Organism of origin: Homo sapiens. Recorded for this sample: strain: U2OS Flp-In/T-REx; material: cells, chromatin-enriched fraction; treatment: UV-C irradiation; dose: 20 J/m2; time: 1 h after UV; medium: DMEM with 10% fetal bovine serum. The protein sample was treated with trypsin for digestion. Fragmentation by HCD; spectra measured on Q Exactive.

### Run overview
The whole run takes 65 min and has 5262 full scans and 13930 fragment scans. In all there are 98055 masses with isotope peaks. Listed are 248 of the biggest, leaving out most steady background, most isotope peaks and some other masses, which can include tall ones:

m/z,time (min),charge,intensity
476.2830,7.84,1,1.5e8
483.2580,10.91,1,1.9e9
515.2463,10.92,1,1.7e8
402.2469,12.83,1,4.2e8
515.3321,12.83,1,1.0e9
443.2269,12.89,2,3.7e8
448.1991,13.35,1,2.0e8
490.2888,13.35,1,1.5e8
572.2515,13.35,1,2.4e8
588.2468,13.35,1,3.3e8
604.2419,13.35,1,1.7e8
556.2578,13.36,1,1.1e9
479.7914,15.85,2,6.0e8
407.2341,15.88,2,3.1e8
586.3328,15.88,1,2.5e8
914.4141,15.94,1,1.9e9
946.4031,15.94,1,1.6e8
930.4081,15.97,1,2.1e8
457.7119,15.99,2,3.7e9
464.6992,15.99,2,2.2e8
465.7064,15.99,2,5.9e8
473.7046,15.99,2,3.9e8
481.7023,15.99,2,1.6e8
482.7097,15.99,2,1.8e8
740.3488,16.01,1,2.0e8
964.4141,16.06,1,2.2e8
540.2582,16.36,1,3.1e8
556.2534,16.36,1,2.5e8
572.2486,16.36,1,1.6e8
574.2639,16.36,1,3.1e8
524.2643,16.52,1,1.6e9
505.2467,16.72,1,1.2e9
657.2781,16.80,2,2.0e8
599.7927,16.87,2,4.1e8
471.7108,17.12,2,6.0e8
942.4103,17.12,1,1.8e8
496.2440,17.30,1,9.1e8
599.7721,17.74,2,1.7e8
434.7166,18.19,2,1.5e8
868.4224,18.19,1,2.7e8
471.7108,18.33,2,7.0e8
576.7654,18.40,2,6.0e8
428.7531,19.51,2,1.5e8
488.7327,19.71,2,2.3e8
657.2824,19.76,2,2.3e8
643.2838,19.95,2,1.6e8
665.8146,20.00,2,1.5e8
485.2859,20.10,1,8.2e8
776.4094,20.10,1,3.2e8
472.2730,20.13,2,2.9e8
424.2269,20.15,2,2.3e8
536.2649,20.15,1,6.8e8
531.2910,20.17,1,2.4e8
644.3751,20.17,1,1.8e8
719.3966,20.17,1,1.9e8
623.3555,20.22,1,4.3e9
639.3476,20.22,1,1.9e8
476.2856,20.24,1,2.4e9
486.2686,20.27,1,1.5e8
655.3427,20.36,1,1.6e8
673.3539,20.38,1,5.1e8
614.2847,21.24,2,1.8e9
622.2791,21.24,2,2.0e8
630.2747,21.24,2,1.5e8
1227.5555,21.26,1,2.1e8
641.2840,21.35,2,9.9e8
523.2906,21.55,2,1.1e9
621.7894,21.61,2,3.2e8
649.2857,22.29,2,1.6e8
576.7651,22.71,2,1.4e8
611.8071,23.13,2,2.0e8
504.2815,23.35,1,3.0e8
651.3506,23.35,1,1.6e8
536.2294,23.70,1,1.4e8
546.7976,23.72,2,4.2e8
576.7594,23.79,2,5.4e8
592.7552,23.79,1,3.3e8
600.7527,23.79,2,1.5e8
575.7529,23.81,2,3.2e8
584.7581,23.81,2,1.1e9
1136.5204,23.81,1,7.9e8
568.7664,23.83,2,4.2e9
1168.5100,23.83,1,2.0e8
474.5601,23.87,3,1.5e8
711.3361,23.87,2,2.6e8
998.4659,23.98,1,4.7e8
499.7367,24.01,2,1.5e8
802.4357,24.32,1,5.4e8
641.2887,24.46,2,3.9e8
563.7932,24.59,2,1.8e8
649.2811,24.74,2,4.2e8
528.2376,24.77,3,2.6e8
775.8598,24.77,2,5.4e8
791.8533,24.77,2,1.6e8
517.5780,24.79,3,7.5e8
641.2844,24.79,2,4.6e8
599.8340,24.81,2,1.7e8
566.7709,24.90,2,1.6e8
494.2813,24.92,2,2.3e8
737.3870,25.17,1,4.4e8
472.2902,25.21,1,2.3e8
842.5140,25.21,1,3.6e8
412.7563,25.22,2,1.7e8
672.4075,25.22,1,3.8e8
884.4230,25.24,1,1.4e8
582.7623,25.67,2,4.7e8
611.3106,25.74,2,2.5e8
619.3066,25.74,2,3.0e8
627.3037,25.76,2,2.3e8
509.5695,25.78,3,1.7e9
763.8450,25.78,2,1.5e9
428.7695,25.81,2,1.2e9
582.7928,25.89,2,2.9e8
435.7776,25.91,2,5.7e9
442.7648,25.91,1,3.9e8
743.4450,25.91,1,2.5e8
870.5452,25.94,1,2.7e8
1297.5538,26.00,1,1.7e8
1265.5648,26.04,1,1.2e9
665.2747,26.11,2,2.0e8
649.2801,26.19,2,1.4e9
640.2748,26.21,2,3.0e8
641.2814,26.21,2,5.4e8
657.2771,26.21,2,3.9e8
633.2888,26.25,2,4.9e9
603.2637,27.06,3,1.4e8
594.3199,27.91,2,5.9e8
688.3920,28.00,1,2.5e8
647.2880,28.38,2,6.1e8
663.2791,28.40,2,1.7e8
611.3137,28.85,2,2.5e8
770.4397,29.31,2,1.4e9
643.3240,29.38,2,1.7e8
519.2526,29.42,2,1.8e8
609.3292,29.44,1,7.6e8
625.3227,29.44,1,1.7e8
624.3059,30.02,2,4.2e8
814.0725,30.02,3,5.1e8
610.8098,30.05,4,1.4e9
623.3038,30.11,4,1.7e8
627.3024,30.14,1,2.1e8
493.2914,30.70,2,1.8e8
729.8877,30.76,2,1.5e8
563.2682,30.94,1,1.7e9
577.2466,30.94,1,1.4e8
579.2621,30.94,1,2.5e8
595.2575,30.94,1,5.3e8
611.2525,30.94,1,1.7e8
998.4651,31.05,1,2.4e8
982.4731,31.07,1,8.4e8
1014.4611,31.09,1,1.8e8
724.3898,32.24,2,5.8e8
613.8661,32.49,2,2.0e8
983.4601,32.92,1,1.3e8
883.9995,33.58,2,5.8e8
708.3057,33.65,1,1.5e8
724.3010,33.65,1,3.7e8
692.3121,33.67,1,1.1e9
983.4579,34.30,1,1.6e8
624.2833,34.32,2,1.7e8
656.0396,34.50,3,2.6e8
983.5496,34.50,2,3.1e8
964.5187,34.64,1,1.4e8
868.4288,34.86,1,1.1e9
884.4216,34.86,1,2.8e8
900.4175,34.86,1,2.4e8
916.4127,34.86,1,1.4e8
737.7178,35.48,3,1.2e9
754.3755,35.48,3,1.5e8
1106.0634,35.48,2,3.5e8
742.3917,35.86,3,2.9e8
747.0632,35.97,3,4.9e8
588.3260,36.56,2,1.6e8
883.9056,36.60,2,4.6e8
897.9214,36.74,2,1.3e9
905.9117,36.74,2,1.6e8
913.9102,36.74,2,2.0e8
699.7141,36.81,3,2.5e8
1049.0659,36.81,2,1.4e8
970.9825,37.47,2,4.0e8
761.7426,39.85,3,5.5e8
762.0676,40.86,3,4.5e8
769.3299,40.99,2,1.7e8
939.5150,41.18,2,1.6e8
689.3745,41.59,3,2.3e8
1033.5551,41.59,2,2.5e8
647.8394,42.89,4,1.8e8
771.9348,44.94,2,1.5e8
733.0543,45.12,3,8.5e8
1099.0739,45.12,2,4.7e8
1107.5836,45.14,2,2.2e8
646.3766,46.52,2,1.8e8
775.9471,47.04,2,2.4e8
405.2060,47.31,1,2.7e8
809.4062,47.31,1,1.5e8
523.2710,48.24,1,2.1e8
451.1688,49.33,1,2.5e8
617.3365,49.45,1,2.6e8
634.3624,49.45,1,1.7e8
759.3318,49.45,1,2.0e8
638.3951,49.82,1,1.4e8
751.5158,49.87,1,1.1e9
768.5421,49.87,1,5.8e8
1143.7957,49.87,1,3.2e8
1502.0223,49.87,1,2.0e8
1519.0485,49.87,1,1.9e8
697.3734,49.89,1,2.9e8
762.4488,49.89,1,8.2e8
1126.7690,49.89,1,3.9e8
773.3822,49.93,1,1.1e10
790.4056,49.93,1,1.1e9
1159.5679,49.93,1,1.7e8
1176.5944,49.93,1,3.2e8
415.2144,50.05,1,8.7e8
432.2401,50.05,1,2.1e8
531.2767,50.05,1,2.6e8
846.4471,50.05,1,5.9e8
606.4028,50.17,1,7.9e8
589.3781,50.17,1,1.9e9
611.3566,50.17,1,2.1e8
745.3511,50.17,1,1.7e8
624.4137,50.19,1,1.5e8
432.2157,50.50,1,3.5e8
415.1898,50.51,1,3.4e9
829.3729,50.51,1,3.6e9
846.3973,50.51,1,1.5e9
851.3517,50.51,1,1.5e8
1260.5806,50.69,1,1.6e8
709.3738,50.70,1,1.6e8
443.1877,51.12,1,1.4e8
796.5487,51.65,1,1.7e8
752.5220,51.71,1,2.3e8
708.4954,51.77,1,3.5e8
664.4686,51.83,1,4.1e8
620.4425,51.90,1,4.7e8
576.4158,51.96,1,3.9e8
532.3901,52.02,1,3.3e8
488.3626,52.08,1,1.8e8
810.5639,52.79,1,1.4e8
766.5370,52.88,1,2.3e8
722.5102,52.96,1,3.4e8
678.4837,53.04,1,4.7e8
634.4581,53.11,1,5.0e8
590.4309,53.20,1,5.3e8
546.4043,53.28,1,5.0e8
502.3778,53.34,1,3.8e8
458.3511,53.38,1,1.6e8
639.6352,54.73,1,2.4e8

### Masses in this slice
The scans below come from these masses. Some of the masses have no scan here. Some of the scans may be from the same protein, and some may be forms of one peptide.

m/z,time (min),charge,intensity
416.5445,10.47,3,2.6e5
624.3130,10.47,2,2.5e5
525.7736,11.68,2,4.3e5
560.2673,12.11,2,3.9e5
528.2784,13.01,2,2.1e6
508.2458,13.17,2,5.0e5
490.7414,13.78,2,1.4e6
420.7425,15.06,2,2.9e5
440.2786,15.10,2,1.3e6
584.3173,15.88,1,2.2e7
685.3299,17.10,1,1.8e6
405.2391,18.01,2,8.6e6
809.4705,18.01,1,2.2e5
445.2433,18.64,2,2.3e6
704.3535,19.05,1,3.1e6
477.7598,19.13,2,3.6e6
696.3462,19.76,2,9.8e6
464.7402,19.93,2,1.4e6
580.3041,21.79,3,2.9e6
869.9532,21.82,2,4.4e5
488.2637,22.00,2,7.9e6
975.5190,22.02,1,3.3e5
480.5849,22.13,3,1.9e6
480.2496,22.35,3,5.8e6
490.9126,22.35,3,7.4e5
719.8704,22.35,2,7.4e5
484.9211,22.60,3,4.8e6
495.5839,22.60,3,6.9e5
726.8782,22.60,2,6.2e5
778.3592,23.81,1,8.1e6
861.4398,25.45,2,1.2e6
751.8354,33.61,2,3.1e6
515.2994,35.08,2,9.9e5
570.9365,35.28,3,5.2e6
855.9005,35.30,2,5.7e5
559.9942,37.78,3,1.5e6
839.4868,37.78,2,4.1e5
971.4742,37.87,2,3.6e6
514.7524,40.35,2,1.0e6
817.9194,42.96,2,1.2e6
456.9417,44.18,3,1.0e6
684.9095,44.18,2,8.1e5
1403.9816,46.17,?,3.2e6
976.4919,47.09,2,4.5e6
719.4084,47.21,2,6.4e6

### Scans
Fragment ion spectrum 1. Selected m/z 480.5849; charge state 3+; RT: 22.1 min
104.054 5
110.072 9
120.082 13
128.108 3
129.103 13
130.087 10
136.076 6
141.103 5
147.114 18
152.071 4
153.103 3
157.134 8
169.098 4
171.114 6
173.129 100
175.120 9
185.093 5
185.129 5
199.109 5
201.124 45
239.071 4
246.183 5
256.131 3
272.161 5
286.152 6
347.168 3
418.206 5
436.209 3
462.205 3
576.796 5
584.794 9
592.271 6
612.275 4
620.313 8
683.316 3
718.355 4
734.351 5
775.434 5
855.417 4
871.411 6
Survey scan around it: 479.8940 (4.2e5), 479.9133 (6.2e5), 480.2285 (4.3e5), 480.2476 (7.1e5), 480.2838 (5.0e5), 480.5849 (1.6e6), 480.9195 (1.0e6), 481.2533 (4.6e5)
What each peak is:
147.114: y1 +K
246.183: y2 +V
734.351: y6
871.411: y7 +H
436.209: y7^2
584.794: y10^2 +PSI
620.313: y11^2 +A
201.124: b2 +SL
272.161: b3 +A
129.103: y1-H2O
130.087: y1-NH3
173.129: a2
141.103: int AP-CO
157.134: int LA-CO
169.098: int AP
185.093: int PS
185.129: int LA
256.131: int APS
110.072: H immonium
136.076: Y immonium
First choice: SLAPSIHGH(ox)DYVK (prob. 35%); SLAPSIH(ox)GHDYVK (prob. 35%)
Same sequence; the site is what is uncertain.
From: DNA replication licensing factor MCM3 (MCM3, P25205), if the peptide is right

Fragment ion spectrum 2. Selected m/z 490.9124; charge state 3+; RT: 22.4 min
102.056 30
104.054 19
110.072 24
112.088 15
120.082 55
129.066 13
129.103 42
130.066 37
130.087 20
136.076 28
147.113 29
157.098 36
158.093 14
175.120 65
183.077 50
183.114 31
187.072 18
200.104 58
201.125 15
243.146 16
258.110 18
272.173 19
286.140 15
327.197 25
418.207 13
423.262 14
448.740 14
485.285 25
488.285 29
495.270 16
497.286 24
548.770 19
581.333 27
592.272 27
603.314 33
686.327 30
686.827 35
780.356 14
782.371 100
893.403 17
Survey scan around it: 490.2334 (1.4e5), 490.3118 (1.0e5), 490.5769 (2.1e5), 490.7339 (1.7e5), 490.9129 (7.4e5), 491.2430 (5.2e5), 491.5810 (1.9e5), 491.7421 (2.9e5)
What each peak is:
175.120: y1 +R
272.173: y2 +P
497.286: y5 +PGA
327.197: y6^2 +R
448.740: y8^2 +QD
686.327: y12^2
157.098: b2 +VG
286.140: b3 +E
158.093: y1-NH3
548.770: y9-H2O^2
129.103: a2
258.110: int GEA
102.056: E immonium
112.088: R-NH3 immonium
686.827: y12^2 isotope
First choice: VGEAW(diox)QDRPGAPR (prob. 85%)
From: Zinc finger protein 185 (ZNF185, O15231)

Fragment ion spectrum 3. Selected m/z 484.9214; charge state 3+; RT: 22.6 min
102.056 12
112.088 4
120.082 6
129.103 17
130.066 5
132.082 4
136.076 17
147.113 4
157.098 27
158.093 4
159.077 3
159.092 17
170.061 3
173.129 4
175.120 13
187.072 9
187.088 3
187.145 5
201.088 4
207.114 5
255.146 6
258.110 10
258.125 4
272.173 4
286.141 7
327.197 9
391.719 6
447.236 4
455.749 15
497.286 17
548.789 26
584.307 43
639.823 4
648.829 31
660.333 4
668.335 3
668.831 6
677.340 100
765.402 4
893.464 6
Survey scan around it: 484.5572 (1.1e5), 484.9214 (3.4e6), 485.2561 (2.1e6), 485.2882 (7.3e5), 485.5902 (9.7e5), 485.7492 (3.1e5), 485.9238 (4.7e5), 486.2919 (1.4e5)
What each peak is:
175.120: y1 +R
272.173: y2 +P
497.286: y5 +PGA
327.197: y6^2 +R
391.719: y7^2 +E
455.749: y8^2 +Q
548.789: y9^2 +W
584.307: y10^2 +A
648.829: y11^2 +E
677.340: y12^2 +G
157.098: b2 +VG
286.141: b3 +E
639.823: b12^2
158.093: y1-NH3
255.146: y2-NH3
765.402: y7-NH3
893.464: y8-NH3
447.236: y8-NH3^2
668.335: y12-H2O^2
668.831: y12-NH3^2
129.103: a2
159.077: int GE-CO
187.072: int GE
201.088: int EA
258.110: int QE
258.125: int AW
102.056: E immonium
112.088: R-NH3 immonium
159.092: W immonium
First choice: VGEAWQERPGAPR (prob. 99%)
From: Zinc finger protein 185 (ZNF185, O15231)

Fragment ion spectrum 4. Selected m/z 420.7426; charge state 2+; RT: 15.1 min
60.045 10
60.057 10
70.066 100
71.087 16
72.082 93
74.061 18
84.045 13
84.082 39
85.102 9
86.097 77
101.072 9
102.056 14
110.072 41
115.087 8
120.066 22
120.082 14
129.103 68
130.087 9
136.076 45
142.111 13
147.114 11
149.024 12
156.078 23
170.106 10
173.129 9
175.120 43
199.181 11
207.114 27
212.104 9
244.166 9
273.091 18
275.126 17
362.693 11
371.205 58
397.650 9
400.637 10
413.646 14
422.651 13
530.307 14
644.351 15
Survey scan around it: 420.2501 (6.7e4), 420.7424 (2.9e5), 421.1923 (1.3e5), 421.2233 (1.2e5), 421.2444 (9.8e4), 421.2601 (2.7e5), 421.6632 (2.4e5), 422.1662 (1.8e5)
What each peak is:
175.120: y1 +R
530.307: y4 +NQL
644.351: y5 +N
371.205: y6^2 +P
362.693: y6-NH3^2
212.104: int PN
70.066: P immonium
72.082: V immonium
84.045: Q-NH3 immonium
86.097: L/I immonium
101.072: Q immonium
First choice: VPNNQLR (prob. 95%)
From: YTH domain-containing family protein 1 (YTHDF1, Q9BYJ9) (or a close relative)

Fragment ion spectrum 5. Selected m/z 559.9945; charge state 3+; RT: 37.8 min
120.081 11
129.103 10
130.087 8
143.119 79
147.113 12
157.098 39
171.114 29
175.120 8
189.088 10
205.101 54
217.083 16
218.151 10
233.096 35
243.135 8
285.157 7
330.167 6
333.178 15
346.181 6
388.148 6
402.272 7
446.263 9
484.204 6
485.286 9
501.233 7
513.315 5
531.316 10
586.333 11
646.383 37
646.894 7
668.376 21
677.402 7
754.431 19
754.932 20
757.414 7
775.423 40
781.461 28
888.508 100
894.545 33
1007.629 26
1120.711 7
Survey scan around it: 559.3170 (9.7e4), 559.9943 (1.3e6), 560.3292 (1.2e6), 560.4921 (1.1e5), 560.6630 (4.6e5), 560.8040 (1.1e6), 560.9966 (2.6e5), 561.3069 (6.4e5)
What each peak is:
147.113: y1 +K
218.151: y2 +A
402.272: y4 +AL
531.316: y5 +E
668.376: y6 +H
781.461: y7 +L
894.545: y8 +L
1007.629: y9 +L
1120.711: y10 +L
754.431: y14^2
171.114: b2 +AV
129.103: y1-H2O
130.087: y1-NH3
143.119: a2
189.088: int SE-CO
217.083: int SE
285.157: int GNL
388.148: int SEGN
754.932: y14^2 isotope
First choice: AVSEGNLLLLHEALAK (prob. 99%)
From: PCI domain-containing protein 2 (PCID2, Q5JVF3)
Likely interfering peptide: TMLESLIADK [z=2] - b2 233.096, y3 333.178, b3 346.181, y4 446.263, y6 646.383, y7 775.423, y8 888.508

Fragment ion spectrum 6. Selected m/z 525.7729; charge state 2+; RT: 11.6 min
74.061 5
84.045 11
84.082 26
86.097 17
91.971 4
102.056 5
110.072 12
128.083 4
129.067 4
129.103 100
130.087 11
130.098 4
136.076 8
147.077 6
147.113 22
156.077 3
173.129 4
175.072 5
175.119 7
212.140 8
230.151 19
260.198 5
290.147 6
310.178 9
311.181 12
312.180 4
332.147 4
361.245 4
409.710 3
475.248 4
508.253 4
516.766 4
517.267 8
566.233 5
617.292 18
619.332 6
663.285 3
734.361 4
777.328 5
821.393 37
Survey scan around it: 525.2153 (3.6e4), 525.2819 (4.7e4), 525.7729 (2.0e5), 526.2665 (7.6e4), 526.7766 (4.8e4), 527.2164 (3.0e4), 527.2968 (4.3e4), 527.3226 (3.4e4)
What each peak is:
147.113: y1 +K
260.198: y2 +L
361.245: y3 +T
619.332: y5 +EE
734.361: y6 +D
821.393: y7 +S
475.248: y8^2 +K
230.151: b2 +TK
129.103: y1-H2O
130.087: y1-NH3
212.140: b2-H2O
74.061: a1
516.766: parent-H2O^2
84.045: E-H2O immonium
84.082: K-NH3 immonium
86.097: L/I immonium
102.056: E immonium
First choice: TKSDEETLK (prob. 99%)
From: Replication factor C subunit 1 (RFC1, P35251)

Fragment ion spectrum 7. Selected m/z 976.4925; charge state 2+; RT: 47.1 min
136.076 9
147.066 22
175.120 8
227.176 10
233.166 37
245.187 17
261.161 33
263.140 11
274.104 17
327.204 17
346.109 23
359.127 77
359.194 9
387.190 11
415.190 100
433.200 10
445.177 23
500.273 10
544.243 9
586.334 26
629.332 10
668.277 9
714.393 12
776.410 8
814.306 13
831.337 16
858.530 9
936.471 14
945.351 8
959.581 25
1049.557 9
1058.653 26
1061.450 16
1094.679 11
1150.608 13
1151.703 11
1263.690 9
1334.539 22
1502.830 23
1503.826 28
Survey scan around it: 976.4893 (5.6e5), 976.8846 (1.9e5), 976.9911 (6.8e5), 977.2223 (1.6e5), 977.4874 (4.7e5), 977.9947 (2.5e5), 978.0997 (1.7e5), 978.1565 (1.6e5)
What each peak is:
245.187: y2 +LI
831.337: b7
1061.450: b9 +MV
1334.539: b12 +SEG
227.176: y2-H2O
814.306: b7-NH3
945.351: b8-NH3
First choice: MQDDNQVMVSEGIIFLI (prob. 90%)
From: DNA replication licensing factor MCM3 (MCM3, P25205)

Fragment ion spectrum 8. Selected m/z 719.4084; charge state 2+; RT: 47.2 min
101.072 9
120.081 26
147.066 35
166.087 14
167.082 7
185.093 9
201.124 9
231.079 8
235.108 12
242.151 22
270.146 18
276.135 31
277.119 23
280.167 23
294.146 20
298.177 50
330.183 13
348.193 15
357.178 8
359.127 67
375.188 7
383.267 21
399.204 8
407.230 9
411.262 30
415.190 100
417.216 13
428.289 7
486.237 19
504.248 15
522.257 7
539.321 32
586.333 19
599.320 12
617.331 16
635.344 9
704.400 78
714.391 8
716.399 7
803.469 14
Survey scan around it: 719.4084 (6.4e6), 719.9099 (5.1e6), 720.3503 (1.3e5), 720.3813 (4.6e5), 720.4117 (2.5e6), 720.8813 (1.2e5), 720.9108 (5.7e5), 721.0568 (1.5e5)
What each peak is:
166.087: y1 +F
294.146: y2 +Q
407.230: y3 +L
704.400: y6 +PSL
803.469: y7 +V
375.188: b4
522.257: b5 +F
635.344: b6 +L
276.135: y2-H2O
277.119: y2-NH3
270.146: b3-H2O
357.178: b4-H2O
504.248: b5-H2O
617.331: b6-H2O
716.399: b7-H2O
280.167: int PSL-H2O
298.177: int PSL
330.183: int LSF-H2O
348.193: int LSF
411.262: int PSLL
539.321: int PSLLQ
101.072: Q immonium
120.081: F immonium
First choice: SSLSFLVPSLLQF (prob. 99%)
From: Nuclear pore complex protein Nup155 (NUP155, O75694)

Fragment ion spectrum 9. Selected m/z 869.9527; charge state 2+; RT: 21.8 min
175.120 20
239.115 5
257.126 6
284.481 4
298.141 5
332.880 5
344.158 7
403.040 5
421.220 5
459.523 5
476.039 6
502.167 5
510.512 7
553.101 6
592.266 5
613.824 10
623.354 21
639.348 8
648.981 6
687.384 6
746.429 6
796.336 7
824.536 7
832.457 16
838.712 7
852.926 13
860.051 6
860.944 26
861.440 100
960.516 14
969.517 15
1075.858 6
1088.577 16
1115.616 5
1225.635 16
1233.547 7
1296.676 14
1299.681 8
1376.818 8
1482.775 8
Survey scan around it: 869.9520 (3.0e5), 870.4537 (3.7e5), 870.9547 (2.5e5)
What each peak is:
175.120: y1 +R
832.457: y8
960.516: y9 +Q
1088.577: y10 +Q
1225.635: y11 +H
1296.676: y12 +A
1482.775: y14 +SV
257.126: b2 +QQ
344.158: b3 +S
239.115: b2-H2O
860.944: parent-H2O^2
861.440: parent-NH3^2
First choice: QQSVAHQQSGSELALR (prob. 99%)
From: Kinesin-like protein KIF20A (KIF20A, O95235)

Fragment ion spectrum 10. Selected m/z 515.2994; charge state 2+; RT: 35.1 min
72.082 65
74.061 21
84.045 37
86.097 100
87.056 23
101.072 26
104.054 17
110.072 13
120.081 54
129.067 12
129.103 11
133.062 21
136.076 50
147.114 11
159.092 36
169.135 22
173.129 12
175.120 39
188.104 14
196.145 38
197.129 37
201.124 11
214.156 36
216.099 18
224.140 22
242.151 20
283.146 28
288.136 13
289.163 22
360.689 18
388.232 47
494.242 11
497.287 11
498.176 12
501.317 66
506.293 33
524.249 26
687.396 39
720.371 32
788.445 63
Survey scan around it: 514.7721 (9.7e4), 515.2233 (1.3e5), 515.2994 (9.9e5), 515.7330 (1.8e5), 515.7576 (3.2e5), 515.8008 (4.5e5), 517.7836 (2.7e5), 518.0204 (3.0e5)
What each peak is:
175.120: y1 +R
289.163: y2 +N
388.232: y3 +V
501.317: y4 +L
687.396: y5 +W
788.445: y6 +T
242.151: b2 +QL
224.140: b2-H2O
101.072: a1
214.156: a2
506.293: parent-H2O^2
288.136: int TW
72.082: V immonium
74.061: T immonium
84.045: Q-NH3 immonium
86.097: L/I immonium
87.056: N immonium
159.092: W immonium
First choice: QLTWLVNR (prob. 99%)
From: Lysine-specific demethylase 2A (KDM2A, Q9Y2K7)

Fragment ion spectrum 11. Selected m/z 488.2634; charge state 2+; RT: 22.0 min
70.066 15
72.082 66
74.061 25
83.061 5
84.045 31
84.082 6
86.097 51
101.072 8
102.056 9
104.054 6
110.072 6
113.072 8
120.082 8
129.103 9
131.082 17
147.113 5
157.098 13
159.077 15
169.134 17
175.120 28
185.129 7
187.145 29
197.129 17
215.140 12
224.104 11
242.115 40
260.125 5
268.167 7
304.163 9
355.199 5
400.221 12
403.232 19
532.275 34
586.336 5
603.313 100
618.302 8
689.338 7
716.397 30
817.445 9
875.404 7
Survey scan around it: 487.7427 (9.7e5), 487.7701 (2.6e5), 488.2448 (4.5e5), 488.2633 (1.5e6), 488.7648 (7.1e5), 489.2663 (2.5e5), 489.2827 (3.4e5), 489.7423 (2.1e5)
What each peak is:
175.120: y1 +R
304.163: y2 +E
403.232: y3 +V
532.275: y4 +E
603.313: y5 +A
716.397: y6 +L
817.445: y7 +T
159.077: b2 +AS
260.125: b3 +T
400.221: y7-H2O^2
242.115: b3-H2O
355.199: b4-H2O
131.082: a2
185.129: int LA
187.145: int TL-CO
197.129: int TL-H2O
215.140: int TL
72.082: V immonium
74.061: T immonium
84.045: E-H2O immonium
86.097: L/I immonium
102.056: E immonium
First choice: ASTLAEVER (prob. 99%)
From: U2 small nuclear ribonucleoprotein A' (SNRPA1, P09661)

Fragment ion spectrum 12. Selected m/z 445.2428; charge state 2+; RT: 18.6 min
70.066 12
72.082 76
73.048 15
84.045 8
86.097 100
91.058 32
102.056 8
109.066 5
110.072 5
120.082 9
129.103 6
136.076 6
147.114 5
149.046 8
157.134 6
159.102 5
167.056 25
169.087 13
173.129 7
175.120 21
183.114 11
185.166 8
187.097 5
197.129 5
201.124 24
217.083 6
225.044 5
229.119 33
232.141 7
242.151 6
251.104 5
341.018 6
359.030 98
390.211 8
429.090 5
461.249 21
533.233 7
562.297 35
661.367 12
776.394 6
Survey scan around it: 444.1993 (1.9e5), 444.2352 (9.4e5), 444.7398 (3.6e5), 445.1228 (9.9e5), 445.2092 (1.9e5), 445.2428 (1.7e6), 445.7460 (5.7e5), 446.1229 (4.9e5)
What each peak is:
175.120: y1 +R
461.249: y4 +TGQ
562.297: y5 +T
661.367: y6 +V
776.394: y7 +D
229.119: b2 +LD
201.124: a2
72.082: V immonium
84.045: Q-NH3 immonium
86.097: L/I immonium
First choice: LDVTTGQR (prob. 98%)
From: Heterogeneous nuclear ribonucleoprotein R (HNRNPR, O43390) (or a close relative)

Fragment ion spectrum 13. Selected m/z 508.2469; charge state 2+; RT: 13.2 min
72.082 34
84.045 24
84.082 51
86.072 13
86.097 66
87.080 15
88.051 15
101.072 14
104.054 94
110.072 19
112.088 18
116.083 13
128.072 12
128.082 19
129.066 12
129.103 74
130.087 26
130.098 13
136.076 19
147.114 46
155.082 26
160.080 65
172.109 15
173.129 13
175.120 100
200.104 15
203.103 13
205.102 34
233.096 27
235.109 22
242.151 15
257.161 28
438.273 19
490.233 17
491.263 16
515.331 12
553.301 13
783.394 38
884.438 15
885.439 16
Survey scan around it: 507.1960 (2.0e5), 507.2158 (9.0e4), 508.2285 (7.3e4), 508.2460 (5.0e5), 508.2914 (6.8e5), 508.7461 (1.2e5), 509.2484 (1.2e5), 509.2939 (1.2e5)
What each peak is:
147.114: y1 +K
438.273: y3 +YK
553.301: y4 +D
783.394: y6 +TE
884.438: y7 +T
233.096: b2 +MT
129.103: y1-H2O
130.087: y1-NH3
205.102: a2
84.045: E-H2O immonium
84.082: K-NH3 immonium
104.054: M immonium
136.076: Y immonium
885.439: y7 isotope
First choice: MTTEDYKK (prob. 99%)
From: Zinc finger protein 185 (ZNF185, O15231)

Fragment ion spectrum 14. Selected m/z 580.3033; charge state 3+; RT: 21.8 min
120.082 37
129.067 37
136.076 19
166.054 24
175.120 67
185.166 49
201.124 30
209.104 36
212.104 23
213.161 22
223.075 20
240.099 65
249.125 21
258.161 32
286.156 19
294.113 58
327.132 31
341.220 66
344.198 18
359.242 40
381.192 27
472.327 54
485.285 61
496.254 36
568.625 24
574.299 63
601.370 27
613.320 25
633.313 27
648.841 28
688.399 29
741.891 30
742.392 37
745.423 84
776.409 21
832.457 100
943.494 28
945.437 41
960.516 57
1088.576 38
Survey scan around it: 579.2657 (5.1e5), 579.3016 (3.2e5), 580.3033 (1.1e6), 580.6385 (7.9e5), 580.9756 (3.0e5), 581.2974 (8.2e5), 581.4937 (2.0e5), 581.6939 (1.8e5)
Same neutral mass as scan 9, in a different charge state and at about the same time. Recurring here: that scan's y1, y8, y9 and y10.
What each peak is:
175.120: y1 +R
359.242: y3 +AL
472.327: y4 +L
601.370: y5 +E
688.399: y6 +S
745.423: y7 +G
832.457: y8 +S
960.516: y9 +Q
1088.576: y10 +Q
613.320: y11^2 +H
648.841: y12^2 +A
741.891: y14^2 +SV
943.494: y9-NH3
240.099: b2-NH3
327.132: b3-NH3
496.254: b5-H2O
633.313: b6-H2O
381.192: b7-H2O^2
574.299: parent-H2O^3
209.104: int AH
742.392: y14^2 isotope
First choice: QQSVAHQQSGSELALR (prob. 99%)
From: Kinesin-like protein KIF20A (KIF20A, O95235)

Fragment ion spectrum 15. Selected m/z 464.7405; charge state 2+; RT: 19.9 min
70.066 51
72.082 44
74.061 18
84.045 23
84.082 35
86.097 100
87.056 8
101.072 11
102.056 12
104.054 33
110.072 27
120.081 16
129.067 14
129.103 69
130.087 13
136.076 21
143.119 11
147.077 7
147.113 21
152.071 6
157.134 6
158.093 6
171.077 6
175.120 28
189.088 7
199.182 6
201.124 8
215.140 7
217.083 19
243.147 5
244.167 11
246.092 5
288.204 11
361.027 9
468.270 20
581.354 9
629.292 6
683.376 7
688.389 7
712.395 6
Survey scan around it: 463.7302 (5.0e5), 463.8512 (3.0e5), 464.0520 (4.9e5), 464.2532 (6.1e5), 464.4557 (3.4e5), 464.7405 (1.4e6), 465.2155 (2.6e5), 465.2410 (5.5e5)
What each peak is:
175.120: y1 +R
468.270: y4 +GHV
581.354: y5 +L
712.395: y6 +M
217.083: b2 +TD
158.093: y1-NH3
74.061: a1
189.088: a2
72.082: V immonium
86.097: L/I immonium
104.054: M immonium
110.072: H immonium
First choice: TDMLGHVR (prob. 99%)
From: tRNA (guanine(27)-N(2))-dimethyltransferase (TRMT1L, Q7Z2T5)

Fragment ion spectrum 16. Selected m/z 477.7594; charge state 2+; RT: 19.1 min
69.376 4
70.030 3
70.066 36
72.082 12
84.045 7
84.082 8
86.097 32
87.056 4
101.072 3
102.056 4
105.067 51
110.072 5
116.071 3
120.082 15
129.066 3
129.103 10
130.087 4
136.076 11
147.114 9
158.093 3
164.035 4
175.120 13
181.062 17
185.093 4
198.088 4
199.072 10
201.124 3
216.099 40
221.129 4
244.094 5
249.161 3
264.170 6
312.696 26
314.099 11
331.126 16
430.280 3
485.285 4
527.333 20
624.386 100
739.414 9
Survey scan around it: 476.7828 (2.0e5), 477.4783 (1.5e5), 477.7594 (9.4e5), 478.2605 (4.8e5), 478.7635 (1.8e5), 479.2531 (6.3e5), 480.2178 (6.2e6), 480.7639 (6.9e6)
What each peak is:
175.120: y1 +R
430.280: y4 +ALA
527.333: y5 +P
264.170: y5^2
624.386: y6 +P
312.696: y6^2
739.414: y7 +D
216.099: b2 +SQ
331.126: b3 +D
158.093: y1-NH3
198.088: b2-H2O
199.072: b2-NH3
314.099: b3-NH3
244.094: int QD
70.066: P immonium
84.045: Q-NH3 immonium
86.097: L/I immonium
101.072: Q immonium
First choice: SQDPPALAR (prob. 99%)
From: Zinc finger protein 185 (ZNF185, O15231)

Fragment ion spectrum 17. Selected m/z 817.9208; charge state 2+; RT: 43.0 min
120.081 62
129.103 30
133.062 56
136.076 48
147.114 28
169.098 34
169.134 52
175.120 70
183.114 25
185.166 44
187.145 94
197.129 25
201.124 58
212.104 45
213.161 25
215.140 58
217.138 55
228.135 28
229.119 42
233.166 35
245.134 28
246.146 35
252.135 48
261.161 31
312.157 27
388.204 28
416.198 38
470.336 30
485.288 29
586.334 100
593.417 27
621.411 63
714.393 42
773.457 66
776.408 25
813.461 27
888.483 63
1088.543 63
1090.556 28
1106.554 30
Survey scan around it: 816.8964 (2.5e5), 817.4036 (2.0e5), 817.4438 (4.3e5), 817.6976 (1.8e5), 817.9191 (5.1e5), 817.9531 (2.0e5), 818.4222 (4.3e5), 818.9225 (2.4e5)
What each peak is:
175.120: y1 +R
773.457: y7
888.483: y8 +D
1106.554: y9 +W(diox)
245.134: b2 +IM
416.198: b4 +GN
1088.543: y9-H2O
217.138: a2
388.204: a4
First choice: IMGNIW(diox)DASLVVER (prob. 40%)
From: Nuclear pore complex protein Nup155 (NUP155, O75694), if the peptide is right

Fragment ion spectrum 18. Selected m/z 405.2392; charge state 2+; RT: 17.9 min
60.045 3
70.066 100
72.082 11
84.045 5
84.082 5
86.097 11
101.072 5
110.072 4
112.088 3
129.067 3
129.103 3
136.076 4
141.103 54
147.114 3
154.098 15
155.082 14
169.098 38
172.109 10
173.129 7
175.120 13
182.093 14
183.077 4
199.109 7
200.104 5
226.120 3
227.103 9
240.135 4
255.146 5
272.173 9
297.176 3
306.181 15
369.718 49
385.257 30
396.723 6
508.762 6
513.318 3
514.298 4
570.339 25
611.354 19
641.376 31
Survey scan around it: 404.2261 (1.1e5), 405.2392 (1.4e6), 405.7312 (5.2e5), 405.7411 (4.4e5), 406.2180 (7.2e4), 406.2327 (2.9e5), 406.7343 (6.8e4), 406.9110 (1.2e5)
What each peak is:
175.120: y1 +R
272.173: y2 +P
385.257: y3 +L
513.318: y4 +Q
570.339: y5 +G
641.376: y6 +A
369.718: y7^2 +P
169.098: b2 +AP
240.135: b3 +A
255.146: y2-NH3
141.103: a2
396.723: parent-NH3^2
129.067: int AG
226.120: int PAG
70.066: P immonium
84.045: Q-NH3 immonium
86.097: L/I immonium
101.072: Q immonium
112.088: R-NH3 immonium
First choice: APAGQLPR (prob. 99%)
From: DNA replication licensing factor MCM3 (MCM3, P25205)

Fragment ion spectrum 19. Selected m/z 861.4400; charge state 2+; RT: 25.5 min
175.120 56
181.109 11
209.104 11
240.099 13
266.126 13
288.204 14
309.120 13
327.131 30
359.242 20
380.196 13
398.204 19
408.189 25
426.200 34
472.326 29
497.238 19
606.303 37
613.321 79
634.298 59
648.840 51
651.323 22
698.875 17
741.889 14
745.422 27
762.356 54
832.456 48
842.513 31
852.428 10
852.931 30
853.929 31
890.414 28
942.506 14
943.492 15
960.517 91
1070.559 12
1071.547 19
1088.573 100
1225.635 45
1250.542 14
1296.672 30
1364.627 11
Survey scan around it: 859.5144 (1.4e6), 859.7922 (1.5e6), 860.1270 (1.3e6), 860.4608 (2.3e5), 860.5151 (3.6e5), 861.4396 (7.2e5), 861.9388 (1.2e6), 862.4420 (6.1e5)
Compared with scan 14, the neutral mass is about 17.02 Da lighter. Recurring here: that scan's y4, y7, y8, y9, y10, y11^2, y12^2 and y14^2.
What each peak is:
175.120: y1 +R
288.204: y2 +L
359.242: y3 +A
472.326: y4 +L
745.422: y7 +GSE
832.456: y8 +S
960.517: y9 +Q
1088.573: y10 +Q
1225.635: y11 +H
613.321: y11^2
1296.672: y12 +A
648.840: y12^2
741.889: y14^2 +SV
240.099: b2 +(pyro)-QQ
327.131: b3 +S
426.200: b4 +V
497.238: b5 +A
634.298: b6 +H
762.356: b7 +Q
890.414: b8 +Q
1250.542: b12
942.506: y9-H2O
943.492: y9-NH3
1070.559: y10-H2O
1071.547: y10-NH3
309.120: b3-H2O
408.189: b4-H2O
398.204: a4
606.303: a6
852.428: parent-H2O^2
181.109: int AH-CO
209.104: int AH
266.126: int HQ
First choice: (pyro)-QQSVAHQQSGSELALR (prob. 99%)
From: Kinesin-like protein KIF20A (KIF20A, O95235)

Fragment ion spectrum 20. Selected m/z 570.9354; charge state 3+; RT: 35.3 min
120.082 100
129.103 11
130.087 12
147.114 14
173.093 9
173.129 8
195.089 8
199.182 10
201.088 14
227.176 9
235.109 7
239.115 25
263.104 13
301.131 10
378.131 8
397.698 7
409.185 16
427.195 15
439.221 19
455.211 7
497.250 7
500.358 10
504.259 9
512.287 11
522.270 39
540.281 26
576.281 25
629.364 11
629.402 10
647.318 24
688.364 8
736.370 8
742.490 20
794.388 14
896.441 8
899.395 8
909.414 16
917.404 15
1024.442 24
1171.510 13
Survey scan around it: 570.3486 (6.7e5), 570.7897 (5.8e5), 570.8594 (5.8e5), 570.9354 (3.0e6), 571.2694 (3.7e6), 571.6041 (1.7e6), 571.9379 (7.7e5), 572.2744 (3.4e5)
What each peak is:
147.114: y1 +K
439.221: y3 +YE
576.281: y4 +H
647.318: y5 +A
794.388: y6 +F
397.698: y6^2
909.414: y7 +D
455.211: y7^2
1024.442: y8 +D
1171.510: y9 +F
239.115: b2 +HT
427.195: b4 +TS
540.281: b5 +I
917.404: b8 +FDD
129.103: y1-H2O
130.087: y1-NH3
409.185: b4-H2O
522.270: b5-H2O
899.395: b8-H2O
512.287: a5
235.109: int FD-CO
263.104: int FD
301.131: int HY
378.131: int FDD
120.082: F immonium
First choice: HTTSIFDDFAHYEK (prob. 99%)
From: YTH domain-containing family protein 1 (YTHDF1, Q9BYJ9) (or a close relative)

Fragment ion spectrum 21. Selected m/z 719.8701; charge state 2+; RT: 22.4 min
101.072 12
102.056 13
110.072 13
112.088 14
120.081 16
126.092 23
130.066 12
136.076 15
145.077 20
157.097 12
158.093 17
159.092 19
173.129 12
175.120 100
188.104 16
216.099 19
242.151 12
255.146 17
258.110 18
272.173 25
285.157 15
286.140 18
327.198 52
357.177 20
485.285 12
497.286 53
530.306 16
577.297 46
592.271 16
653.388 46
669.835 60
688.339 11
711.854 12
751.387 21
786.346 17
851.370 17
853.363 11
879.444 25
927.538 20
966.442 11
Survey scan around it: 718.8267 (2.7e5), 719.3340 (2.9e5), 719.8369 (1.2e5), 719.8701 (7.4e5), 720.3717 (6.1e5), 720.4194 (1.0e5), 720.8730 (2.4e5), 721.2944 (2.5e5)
Against scan 2, the neutral mass is about 31.99 Da lighter. Shared peaks include scan 2's b2, b3, y1, y2, y5 and y6^2.
What each peak is:
175.120: y1 +R
272.173: y2 +P
497.286: y5 +PGA
653.388: y6 +R
327.198: y6^2
577.297: y10^2
157.097: b2 +VG
286.140: b3 +E
357.177: b4 +A
786.346: b7 +WQD
158.093: y1-NH3
255.146: y2-NH3
751.387: y7-NH3
879.444: y8-NH3
258.110: int GEA
101.072: Q immonium
102.056: E immonium
112.088: R-NH3 immonium
159.092: W immonium
First choice: VGEAWQDRPGAPR (prob. 99%)
From: Zinc finger protein 185 (ZNF185, O15231)

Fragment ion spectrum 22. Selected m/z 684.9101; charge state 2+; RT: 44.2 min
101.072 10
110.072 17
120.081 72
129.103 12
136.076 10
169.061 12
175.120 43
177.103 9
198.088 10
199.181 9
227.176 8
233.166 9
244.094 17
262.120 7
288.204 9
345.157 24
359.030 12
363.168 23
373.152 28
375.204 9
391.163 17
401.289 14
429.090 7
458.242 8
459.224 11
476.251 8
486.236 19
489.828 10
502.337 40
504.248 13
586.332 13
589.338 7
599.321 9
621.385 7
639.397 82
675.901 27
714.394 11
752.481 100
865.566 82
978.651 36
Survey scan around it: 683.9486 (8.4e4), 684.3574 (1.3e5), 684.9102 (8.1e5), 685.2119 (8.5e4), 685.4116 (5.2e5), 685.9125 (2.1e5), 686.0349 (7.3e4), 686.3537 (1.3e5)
What each peak is:
175.120: y1 +R
288.204: y2 +L
401.289: y3 +L
502.337: y4 +T
639.397: y5 +H
752.481: y6 +L
865.566: y7 +L
978.651: y8 +L
489.828: y8^2
244.094: b3 +EGG
391.163: b4 +F
504.248: b5 +L
621.385: y5-H2O
169.061: b2-H2O
373.152: b4-H2O
486.236: b5-H2O
599.321: b6-H2O
363.168: a4
476.251: a5
675.901: parent-H2O^2
199.181: int LL-CO
227.176: int LL
262.120: int GGF
375.204: int GGFL
110.072: H immonium
120.081: F immonium
First choice: EGGFLLLHTLLR (prob. 99%)
From: Fatty acid synthase (FASN, P49327)

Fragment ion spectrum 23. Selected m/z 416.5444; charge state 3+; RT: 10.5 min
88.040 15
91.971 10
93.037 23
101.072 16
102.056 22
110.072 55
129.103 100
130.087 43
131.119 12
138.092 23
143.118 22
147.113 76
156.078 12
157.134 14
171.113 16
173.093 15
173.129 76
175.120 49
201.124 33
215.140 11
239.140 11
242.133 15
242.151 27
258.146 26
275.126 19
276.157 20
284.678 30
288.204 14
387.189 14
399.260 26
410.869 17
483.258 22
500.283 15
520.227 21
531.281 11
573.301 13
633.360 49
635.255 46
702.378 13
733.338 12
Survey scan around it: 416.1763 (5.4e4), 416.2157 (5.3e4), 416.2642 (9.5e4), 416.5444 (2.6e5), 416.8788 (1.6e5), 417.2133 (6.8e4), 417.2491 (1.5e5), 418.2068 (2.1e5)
What each peak is:
147.113: y1 +K
276.157: y2 +E
520.227: y4 +DE
635.255: y5 +D
129.103: b2^2 +KK
500.283: b4 +QD
130.087: y1-NH3
258.146: y2-H2O
387.189: y3-H2O
483.258: b4-NH3
242.133: b4-NH3^2
410.869: parent-NH3^3
88.040: D immonium
101.072: Q immonium
102.056: E immonium
First choice: KKQDLDDEEK (prob. 99%)
From: DNA/RNA-binding protein KIN17 (KIN, O60870)

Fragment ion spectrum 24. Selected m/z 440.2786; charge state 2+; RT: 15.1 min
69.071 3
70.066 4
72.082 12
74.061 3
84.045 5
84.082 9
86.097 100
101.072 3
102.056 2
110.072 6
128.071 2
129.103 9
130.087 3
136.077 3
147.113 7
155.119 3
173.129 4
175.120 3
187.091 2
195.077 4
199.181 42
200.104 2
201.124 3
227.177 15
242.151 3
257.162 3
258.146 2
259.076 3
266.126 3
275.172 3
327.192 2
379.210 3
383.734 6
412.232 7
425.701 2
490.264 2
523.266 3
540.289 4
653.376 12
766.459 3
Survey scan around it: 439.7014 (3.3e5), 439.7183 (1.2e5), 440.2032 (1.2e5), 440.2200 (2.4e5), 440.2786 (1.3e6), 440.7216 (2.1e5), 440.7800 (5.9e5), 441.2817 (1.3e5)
What each peak is:
147.113: y1 +K
275.172: y2 +Q
412.232: y3 +H
540.289: y4 +Q
653.376: y5 +I
327.192: y5^2
766.459: y6 +L
383.734: y6^2
227.177: b2 +IL
129.103: y1-H2O
130.087: y1-NH3
257.162: y2-H2O
258.146: y2-NH3
523.266: y4-NH3
199.181: a2
242.151: int IQ
266.126: int QH
379.210: int IQH
84.045: Q-NH3 immonium
84.082: K-NH3 immonium
86.097: L/I immonium
101.072: Q immonium
110.072: H immonium
First choice: ILIQHQK (prob. 99%)
From: BUB3-interacting and GLEBS motif-containing protein ZNF207 (ZNF207, O43670)

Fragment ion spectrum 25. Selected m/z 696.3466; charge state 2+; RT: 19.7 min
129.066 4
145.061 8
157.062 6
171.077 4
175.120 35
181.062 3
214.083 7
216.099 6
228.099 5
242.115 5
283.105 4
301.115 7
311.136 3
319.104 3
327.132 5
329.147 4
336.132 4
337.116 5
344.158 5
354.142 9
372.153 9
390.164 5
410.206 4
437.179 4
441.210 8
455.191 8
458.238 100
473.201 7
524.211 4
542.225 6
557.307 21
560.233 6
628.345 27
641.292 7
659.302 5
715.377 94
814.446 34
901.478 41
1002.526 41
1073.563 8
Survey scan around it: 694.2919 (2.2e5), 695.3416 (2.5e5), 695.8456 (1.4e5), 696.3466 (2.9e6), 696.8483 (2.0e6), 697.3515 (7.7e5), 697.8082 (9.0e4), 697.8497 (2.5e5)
What each peak is:
175.120: y1 +R
458.238: y4 +PAD
557.307: y5 +V
628.345: y6 +A
715.377: y7 +S
814.446: y8 +V
901.478: y9 +S
1002.526: y10 +T
1073.563: y11 +A
145.061: b2 +GS
390.164: b5 +SSA
344.158: y3-NH3
441.210: y4-NH3
214.083: b3-H2O
301.115: b4-H2O
372.153: b5-H2O
473.201: b6-H2O
560.233: b7-H2O
659.302: b8-H2O
First choice: GSSSATSVSAVPADR (prob. 99%)
From: Zinc finger protein 185 (ZNF185, O15231)

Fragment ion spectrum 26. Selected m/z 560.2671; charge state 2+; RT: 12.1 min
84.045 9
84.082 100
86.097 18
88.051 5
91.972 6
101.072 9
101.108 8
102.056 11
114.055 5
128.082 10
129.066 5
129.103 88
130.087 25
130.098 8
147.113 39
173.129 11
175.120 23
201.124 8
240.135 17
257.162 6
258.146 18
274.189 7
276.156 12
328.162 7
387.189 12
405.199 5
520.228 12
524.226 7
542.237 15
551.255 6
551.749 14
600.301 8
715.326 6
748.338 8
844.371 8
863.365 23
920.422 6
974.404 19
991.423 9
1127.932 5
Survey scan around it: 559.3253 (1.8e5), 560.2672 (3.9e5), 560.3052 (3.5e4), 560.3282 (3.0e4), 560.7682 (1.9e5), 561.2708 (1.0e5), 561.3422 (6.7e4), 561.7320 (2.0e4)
Compared with scan 23, the neutral mass is about 128.09 Da lighter. Shared peaks include scan 23's y1, y2 and y4.
What each peak is:
147.113: y1 +K
276.156: y2 +E
405.199: y3 +E
520.228: y4 +D
748.338: y6 +LD
863.365: y7 +D
991.423: y8 +Q
257.162: b2 +KQ
600.301: b5 +DLD
715.326: b6 +D
844.371: b7 +E
129.103: y1-H2O
130.087: y1-NH3
258.146: y2-H2O
387.189: y3-H2O
974.404: y8-NH3
240.135: b2-NH3
101.108: a1
551.255: parent-H2O^2
551.749: parent-NH3^2
84.045: E-H2O immonium
84.082: K-NH3 immonium
86.097: L/I immonium
101.072: Q immonium
102.056: E immonium
First choice: KQDLDDEEK (prob. 99%)
From: DNA/RNA-binding protein KIN17 (KIN, O60870)

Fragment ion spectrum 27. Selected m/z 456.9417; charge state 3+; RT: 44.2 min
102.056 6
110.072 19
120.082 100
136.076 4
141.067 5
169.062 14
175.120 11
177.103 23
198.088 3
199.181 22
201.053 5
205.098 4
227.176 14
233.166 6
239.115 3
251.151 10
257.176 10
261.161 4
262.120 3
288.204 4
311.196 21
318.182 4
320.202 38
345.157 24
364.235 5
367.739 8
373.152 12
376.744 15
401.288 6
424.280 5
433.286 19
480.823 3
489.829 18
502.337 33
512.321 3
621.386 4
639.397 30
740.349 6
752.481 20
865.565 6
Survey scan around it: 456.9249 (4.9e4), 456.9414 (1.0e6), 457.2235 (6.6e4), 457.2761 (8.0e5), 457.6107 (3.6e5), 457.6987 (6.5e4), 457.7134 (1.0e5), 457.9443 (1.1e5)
Same neutral mass as scan 22, in a different charge state and at about the same time. Shared peaks include that scan's y1, y2, y3, y4, y5, y6, y7 and y8^2.
What each peak is:
175.120: y1 +R
288.204: y2 +L
401.288: y3 +L
502.337: y4 +T
639.397: y5 +H
320.202: y5^2
752.481: y6 +L
376.744: y6^2
865.565: y7 +L
433.286: y7^2
489.829: y8^2 +L
621.386: y5-H2O
311.196: y5-H2O^2
367.739: y6-H2O^2
424.280: y7-H2O^2
480.823: y8-H2O^2
169.062: b2-H2O
373.152: b4-H2O
102.056: a1
177.103: int GF-CO
199.181: int LL-CO
205.098: int GF
227.176: int LL
233.166: int FL-CO
239.115: int HT
251.151: int LH
261.161: int FL
262.120: int GGF
318.182: int GFL
364.235: int LLH
110.072: H immonium
120.082: F immonium
First choice: EGGFLLLHTLLR (prob. 99%)
From: Fatty acid synthase (FASN, P49327)

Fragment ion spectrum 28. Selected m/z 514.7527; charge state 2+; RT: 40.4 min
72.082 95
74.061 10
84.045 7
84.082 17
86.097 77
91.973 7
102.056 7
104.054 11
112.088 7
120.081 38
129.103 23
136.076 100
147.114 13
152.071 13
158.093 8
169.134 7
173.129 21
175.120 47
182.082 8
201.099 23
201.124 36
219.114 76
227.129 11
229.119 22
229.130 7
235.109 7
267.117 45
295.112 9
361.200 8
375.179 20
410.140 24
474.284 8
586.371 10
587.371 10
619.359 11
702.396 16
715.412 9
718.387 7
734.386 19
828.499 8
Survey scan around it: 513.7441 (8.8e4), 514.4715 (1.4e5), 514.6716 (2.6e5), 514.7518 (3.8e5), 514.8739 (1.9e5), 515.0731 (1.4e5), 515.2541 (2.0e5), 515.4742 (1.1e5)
What each peak is: nothing assigned
First choice: unassigned

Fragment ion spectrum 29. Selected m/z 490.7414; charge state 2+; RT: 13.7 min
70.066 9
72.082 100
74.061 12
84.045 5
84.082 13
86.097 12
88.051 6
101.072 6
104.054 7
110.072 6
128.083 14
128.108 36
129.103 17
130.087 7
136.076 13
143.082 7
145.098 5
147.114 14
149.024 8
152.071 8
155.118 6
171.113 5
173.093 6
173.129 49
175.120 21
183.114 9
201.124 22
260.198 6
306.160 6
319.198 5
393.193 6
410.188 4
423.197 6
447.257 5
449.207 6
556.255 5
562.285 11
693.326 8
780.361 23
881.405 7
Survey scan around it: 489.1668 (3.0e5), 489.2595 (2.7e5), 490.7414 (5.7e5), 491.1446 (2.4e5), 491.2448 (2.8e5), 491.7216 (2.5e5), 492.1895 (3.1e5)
What each peak is:
147.114: y1 +K
319.198: y3 +TA
447.257: y4 +Q
562.285: y5 +D
693.326: y6 +M
780.361: y7 +S
881.405: y8 +T
201.124: b2 +VT
129.103: y1-H2O
130.087: y1-NH3
183.114: b2-H2O
173.129: a2
145.098: int TA-CO
173.093: int TA
72.082: V immonium
74.061: T immonium
84.045: Q-NH3 immonium
84.082: K-NH3 immonium
101.072: Q immonium
104.054: M immonium
First choice: VTSMDQTAK (prob. 99%)
From: Isoform 2 of Transcriptional enhancer factor TEF-1 (TEAD1, P28347-2)

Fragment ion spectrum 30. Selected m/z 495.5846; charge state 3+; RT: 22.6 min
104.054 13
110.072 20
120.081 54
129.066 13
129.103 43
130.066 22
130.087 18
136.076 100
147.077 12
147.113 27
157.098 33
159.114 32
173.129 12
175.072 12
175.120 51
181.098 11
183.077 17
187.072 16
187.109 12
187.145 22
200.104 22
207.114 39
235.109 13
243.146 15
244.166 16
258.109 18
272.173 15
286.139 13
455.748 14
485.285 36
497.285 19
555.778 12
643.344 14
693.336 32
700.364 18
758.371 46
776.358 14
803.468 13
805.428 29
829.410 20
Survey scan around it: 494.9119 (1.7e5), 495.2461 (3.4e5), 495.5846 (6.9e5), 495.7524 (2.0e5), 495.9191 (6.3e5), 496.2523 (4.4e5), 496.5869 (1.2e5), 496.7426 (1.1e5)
Compared with scan 3, the neutral mass is about 31.99 Da heavier. The peaks in common include scan 3's b2, b3, y1, y2, y5 and y8^2. Moved by the same mass, divided by the ion's charge: scan 3's y12^2 to 693.336.
What each peak is:
175.120: y1 +R
272.173: y2 +P
497.285: y5 +PGA
455.748: y8^2 +QER
693.336: y12^2
157.098: b2 +VG
286.139: b3 +E
555.778: y9-H2O^2
129.103: a2
258.109: int GEA
First choice: VGEAW(diox)QERPGAPR (prob. 85%)
From: Zinc finger protein 185 (ZNF185, O15231)

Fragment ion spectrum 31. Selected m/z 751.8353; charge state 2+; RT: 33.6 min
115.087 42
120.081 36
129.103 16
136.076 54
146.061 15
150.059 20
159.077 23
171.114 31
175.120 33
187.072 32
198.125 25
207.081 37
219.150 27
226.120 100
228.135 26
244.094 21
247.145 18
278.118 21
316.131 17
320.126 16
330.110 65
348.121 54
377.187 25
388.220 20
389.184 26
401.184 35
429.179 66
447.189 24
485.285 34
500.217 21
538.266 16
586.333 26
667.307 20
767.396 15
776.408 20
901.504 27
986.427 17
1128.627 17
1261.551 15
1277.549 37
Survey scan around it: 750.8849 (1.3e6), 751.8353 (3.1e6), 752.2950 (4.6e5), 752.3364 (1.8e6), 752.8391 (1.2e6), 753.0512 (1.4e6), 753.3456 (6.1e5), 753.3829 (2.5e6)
What each peak is:
175.120: y1 +R
538.266: y4 +EFS
667.307: y5 +E
986.427: y7 +TW(diox)
1277.549: y9 +YQ
226.120: b2 +PQ
389.184: b3 +Y
500.217: b4-NH3
198.125: a2
120.081: F immonium
136.076: Y immonium
First choice: PQYQTW(diox)EEFSR (prob. 90%)
From: Signal recognition particle 9 kDa protein (SRP9, P49458)

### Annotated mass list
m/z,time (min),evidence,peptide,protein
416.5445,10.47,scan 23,KKQDLDDEEK,KIN
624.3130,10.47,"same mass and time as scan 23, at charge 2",KKQDLDDEEK,KIN
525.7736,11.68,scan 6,TKSDEETLK,RFC1
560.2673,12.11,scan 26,KQDLDDEEK,KIN
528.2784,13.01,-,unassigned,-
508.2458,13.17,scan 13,MTTEDYKK,ZNF185
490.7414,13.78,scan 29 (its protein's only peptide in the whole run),VTSMDQTAK,TEAD1 (rests on one peptide)
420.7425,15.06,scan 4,VPNNQLR,YTHDF1 (or a close relative)
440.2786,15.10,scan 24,ILIQHQK,ZNF207
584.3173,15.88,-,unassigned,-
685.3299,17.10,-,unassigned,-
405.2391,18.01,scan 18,APAGQLPR,MCM3
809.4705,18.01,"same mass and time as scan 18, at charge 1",APAGQLPR,MCM3
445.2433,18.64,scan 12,LDVTTGQR,HNRNPR (or a close relative)
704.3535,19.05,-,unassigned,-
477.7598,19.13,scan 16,SQDPPALAR,ZNF185
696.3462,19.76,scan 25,GSSSATSVSAVPADR,ZNF185
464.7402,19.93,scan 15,TDMLGHVR,TRMT1L
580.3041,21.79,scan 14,QQSVAHQQSGSELALR,KIF20A
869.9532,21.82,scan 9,QQSVAHQQSGSELALR,KIF20A
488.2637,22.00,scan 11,ASTLAEVER,SNRPA1
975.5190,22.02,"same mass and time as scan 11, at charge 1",ASTLAEVER,SNRPA1
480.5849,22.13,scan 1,SLAPSIHGH(ox)DYVK (only a guess),"MCM3, if the peptide is right"
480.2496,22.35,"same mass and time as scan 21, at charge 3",VGEAWQDRPGAPR,ZNF185
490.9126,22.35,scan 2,VGEAW(diox)QDRPGAPR,ZNF185
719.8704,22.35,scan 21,VGEAWQDRPGAPR,ZNF185
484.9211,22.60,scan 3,VGEAWQERPGAPR,ZNF185
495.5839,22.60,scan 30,VGEAW(diox)QERPGAPR,ZNF185
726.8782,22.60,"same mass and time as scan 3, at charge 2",VGEAWQERPGAPR,ZNF185
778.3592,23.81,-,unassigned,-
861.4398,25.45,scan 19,(pyro)-QQSVAHQQSGSELALR,KIF20A
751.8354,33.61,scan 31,PQYQTW(diox)EEFSR,SRP9
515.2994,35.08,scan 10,QLTWLVNR,KDM2A
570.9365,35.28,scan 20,HTTSIFDDFAHYEK,YTHDF1 (or a close relative)
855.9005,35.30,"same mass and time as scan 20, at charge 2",HTTSIFDDFAHYEK,YTHDF1 (or a close relative)
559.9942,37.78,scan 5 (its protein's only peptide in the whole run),AVSEGNLLLLHEALAK,PCID2 (rests on one peptide)
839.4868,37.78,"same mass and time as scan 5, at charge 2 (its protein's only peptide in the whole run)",AVSEGNLLLLHEALAK,PCID2 (rests on one peptide)
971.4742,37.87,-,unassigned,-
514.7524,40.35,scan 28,unassigned,-
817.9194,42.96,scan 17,IMGNIW(diox)DASLVVER (only a guess),"NUP155, if the peptide is right"
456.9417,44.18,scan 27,EGGFLLLHTLLR,FASN
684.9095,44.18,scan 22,EGGFLLLHTLLR,FASN
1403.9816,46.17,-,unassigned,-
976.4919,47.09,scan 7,MQDDNQVMVSEGIIFLI,MCM3
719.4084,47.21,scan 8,SSLSFLVPSLLQF,NUP155

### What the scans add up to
- Scans 2, 3, 13, 16, 21, 25 and 30: 5 peptides of Zinc finger protein 185 (ZNF185, O15231). These scans cover residues 136-143, 231-239, 372-386, 417-429 and 483-495 of its 689 residues.
- Scans 4 and 20: 2 peptides of YTH domain-containing family protein 1 (YTHDF1, Q9BYJ9). These scans cover residues 484-490 and 528-541 of its 559 residues. Each could also come from a close relative.
- Scans 7 and 18: 2 peptides of DNA replication licensing factor MCM3 (MCM3, P25205). These scans cover residues 208-215 and 792-808 of its 808 residues. Scan 1 may belong here too.
- Scans 23 and 26: 2 peptides of DNA/RNA-binding protein KIN17 (KIN, O60870). These scans cover residues 159-168 of its 393 residues.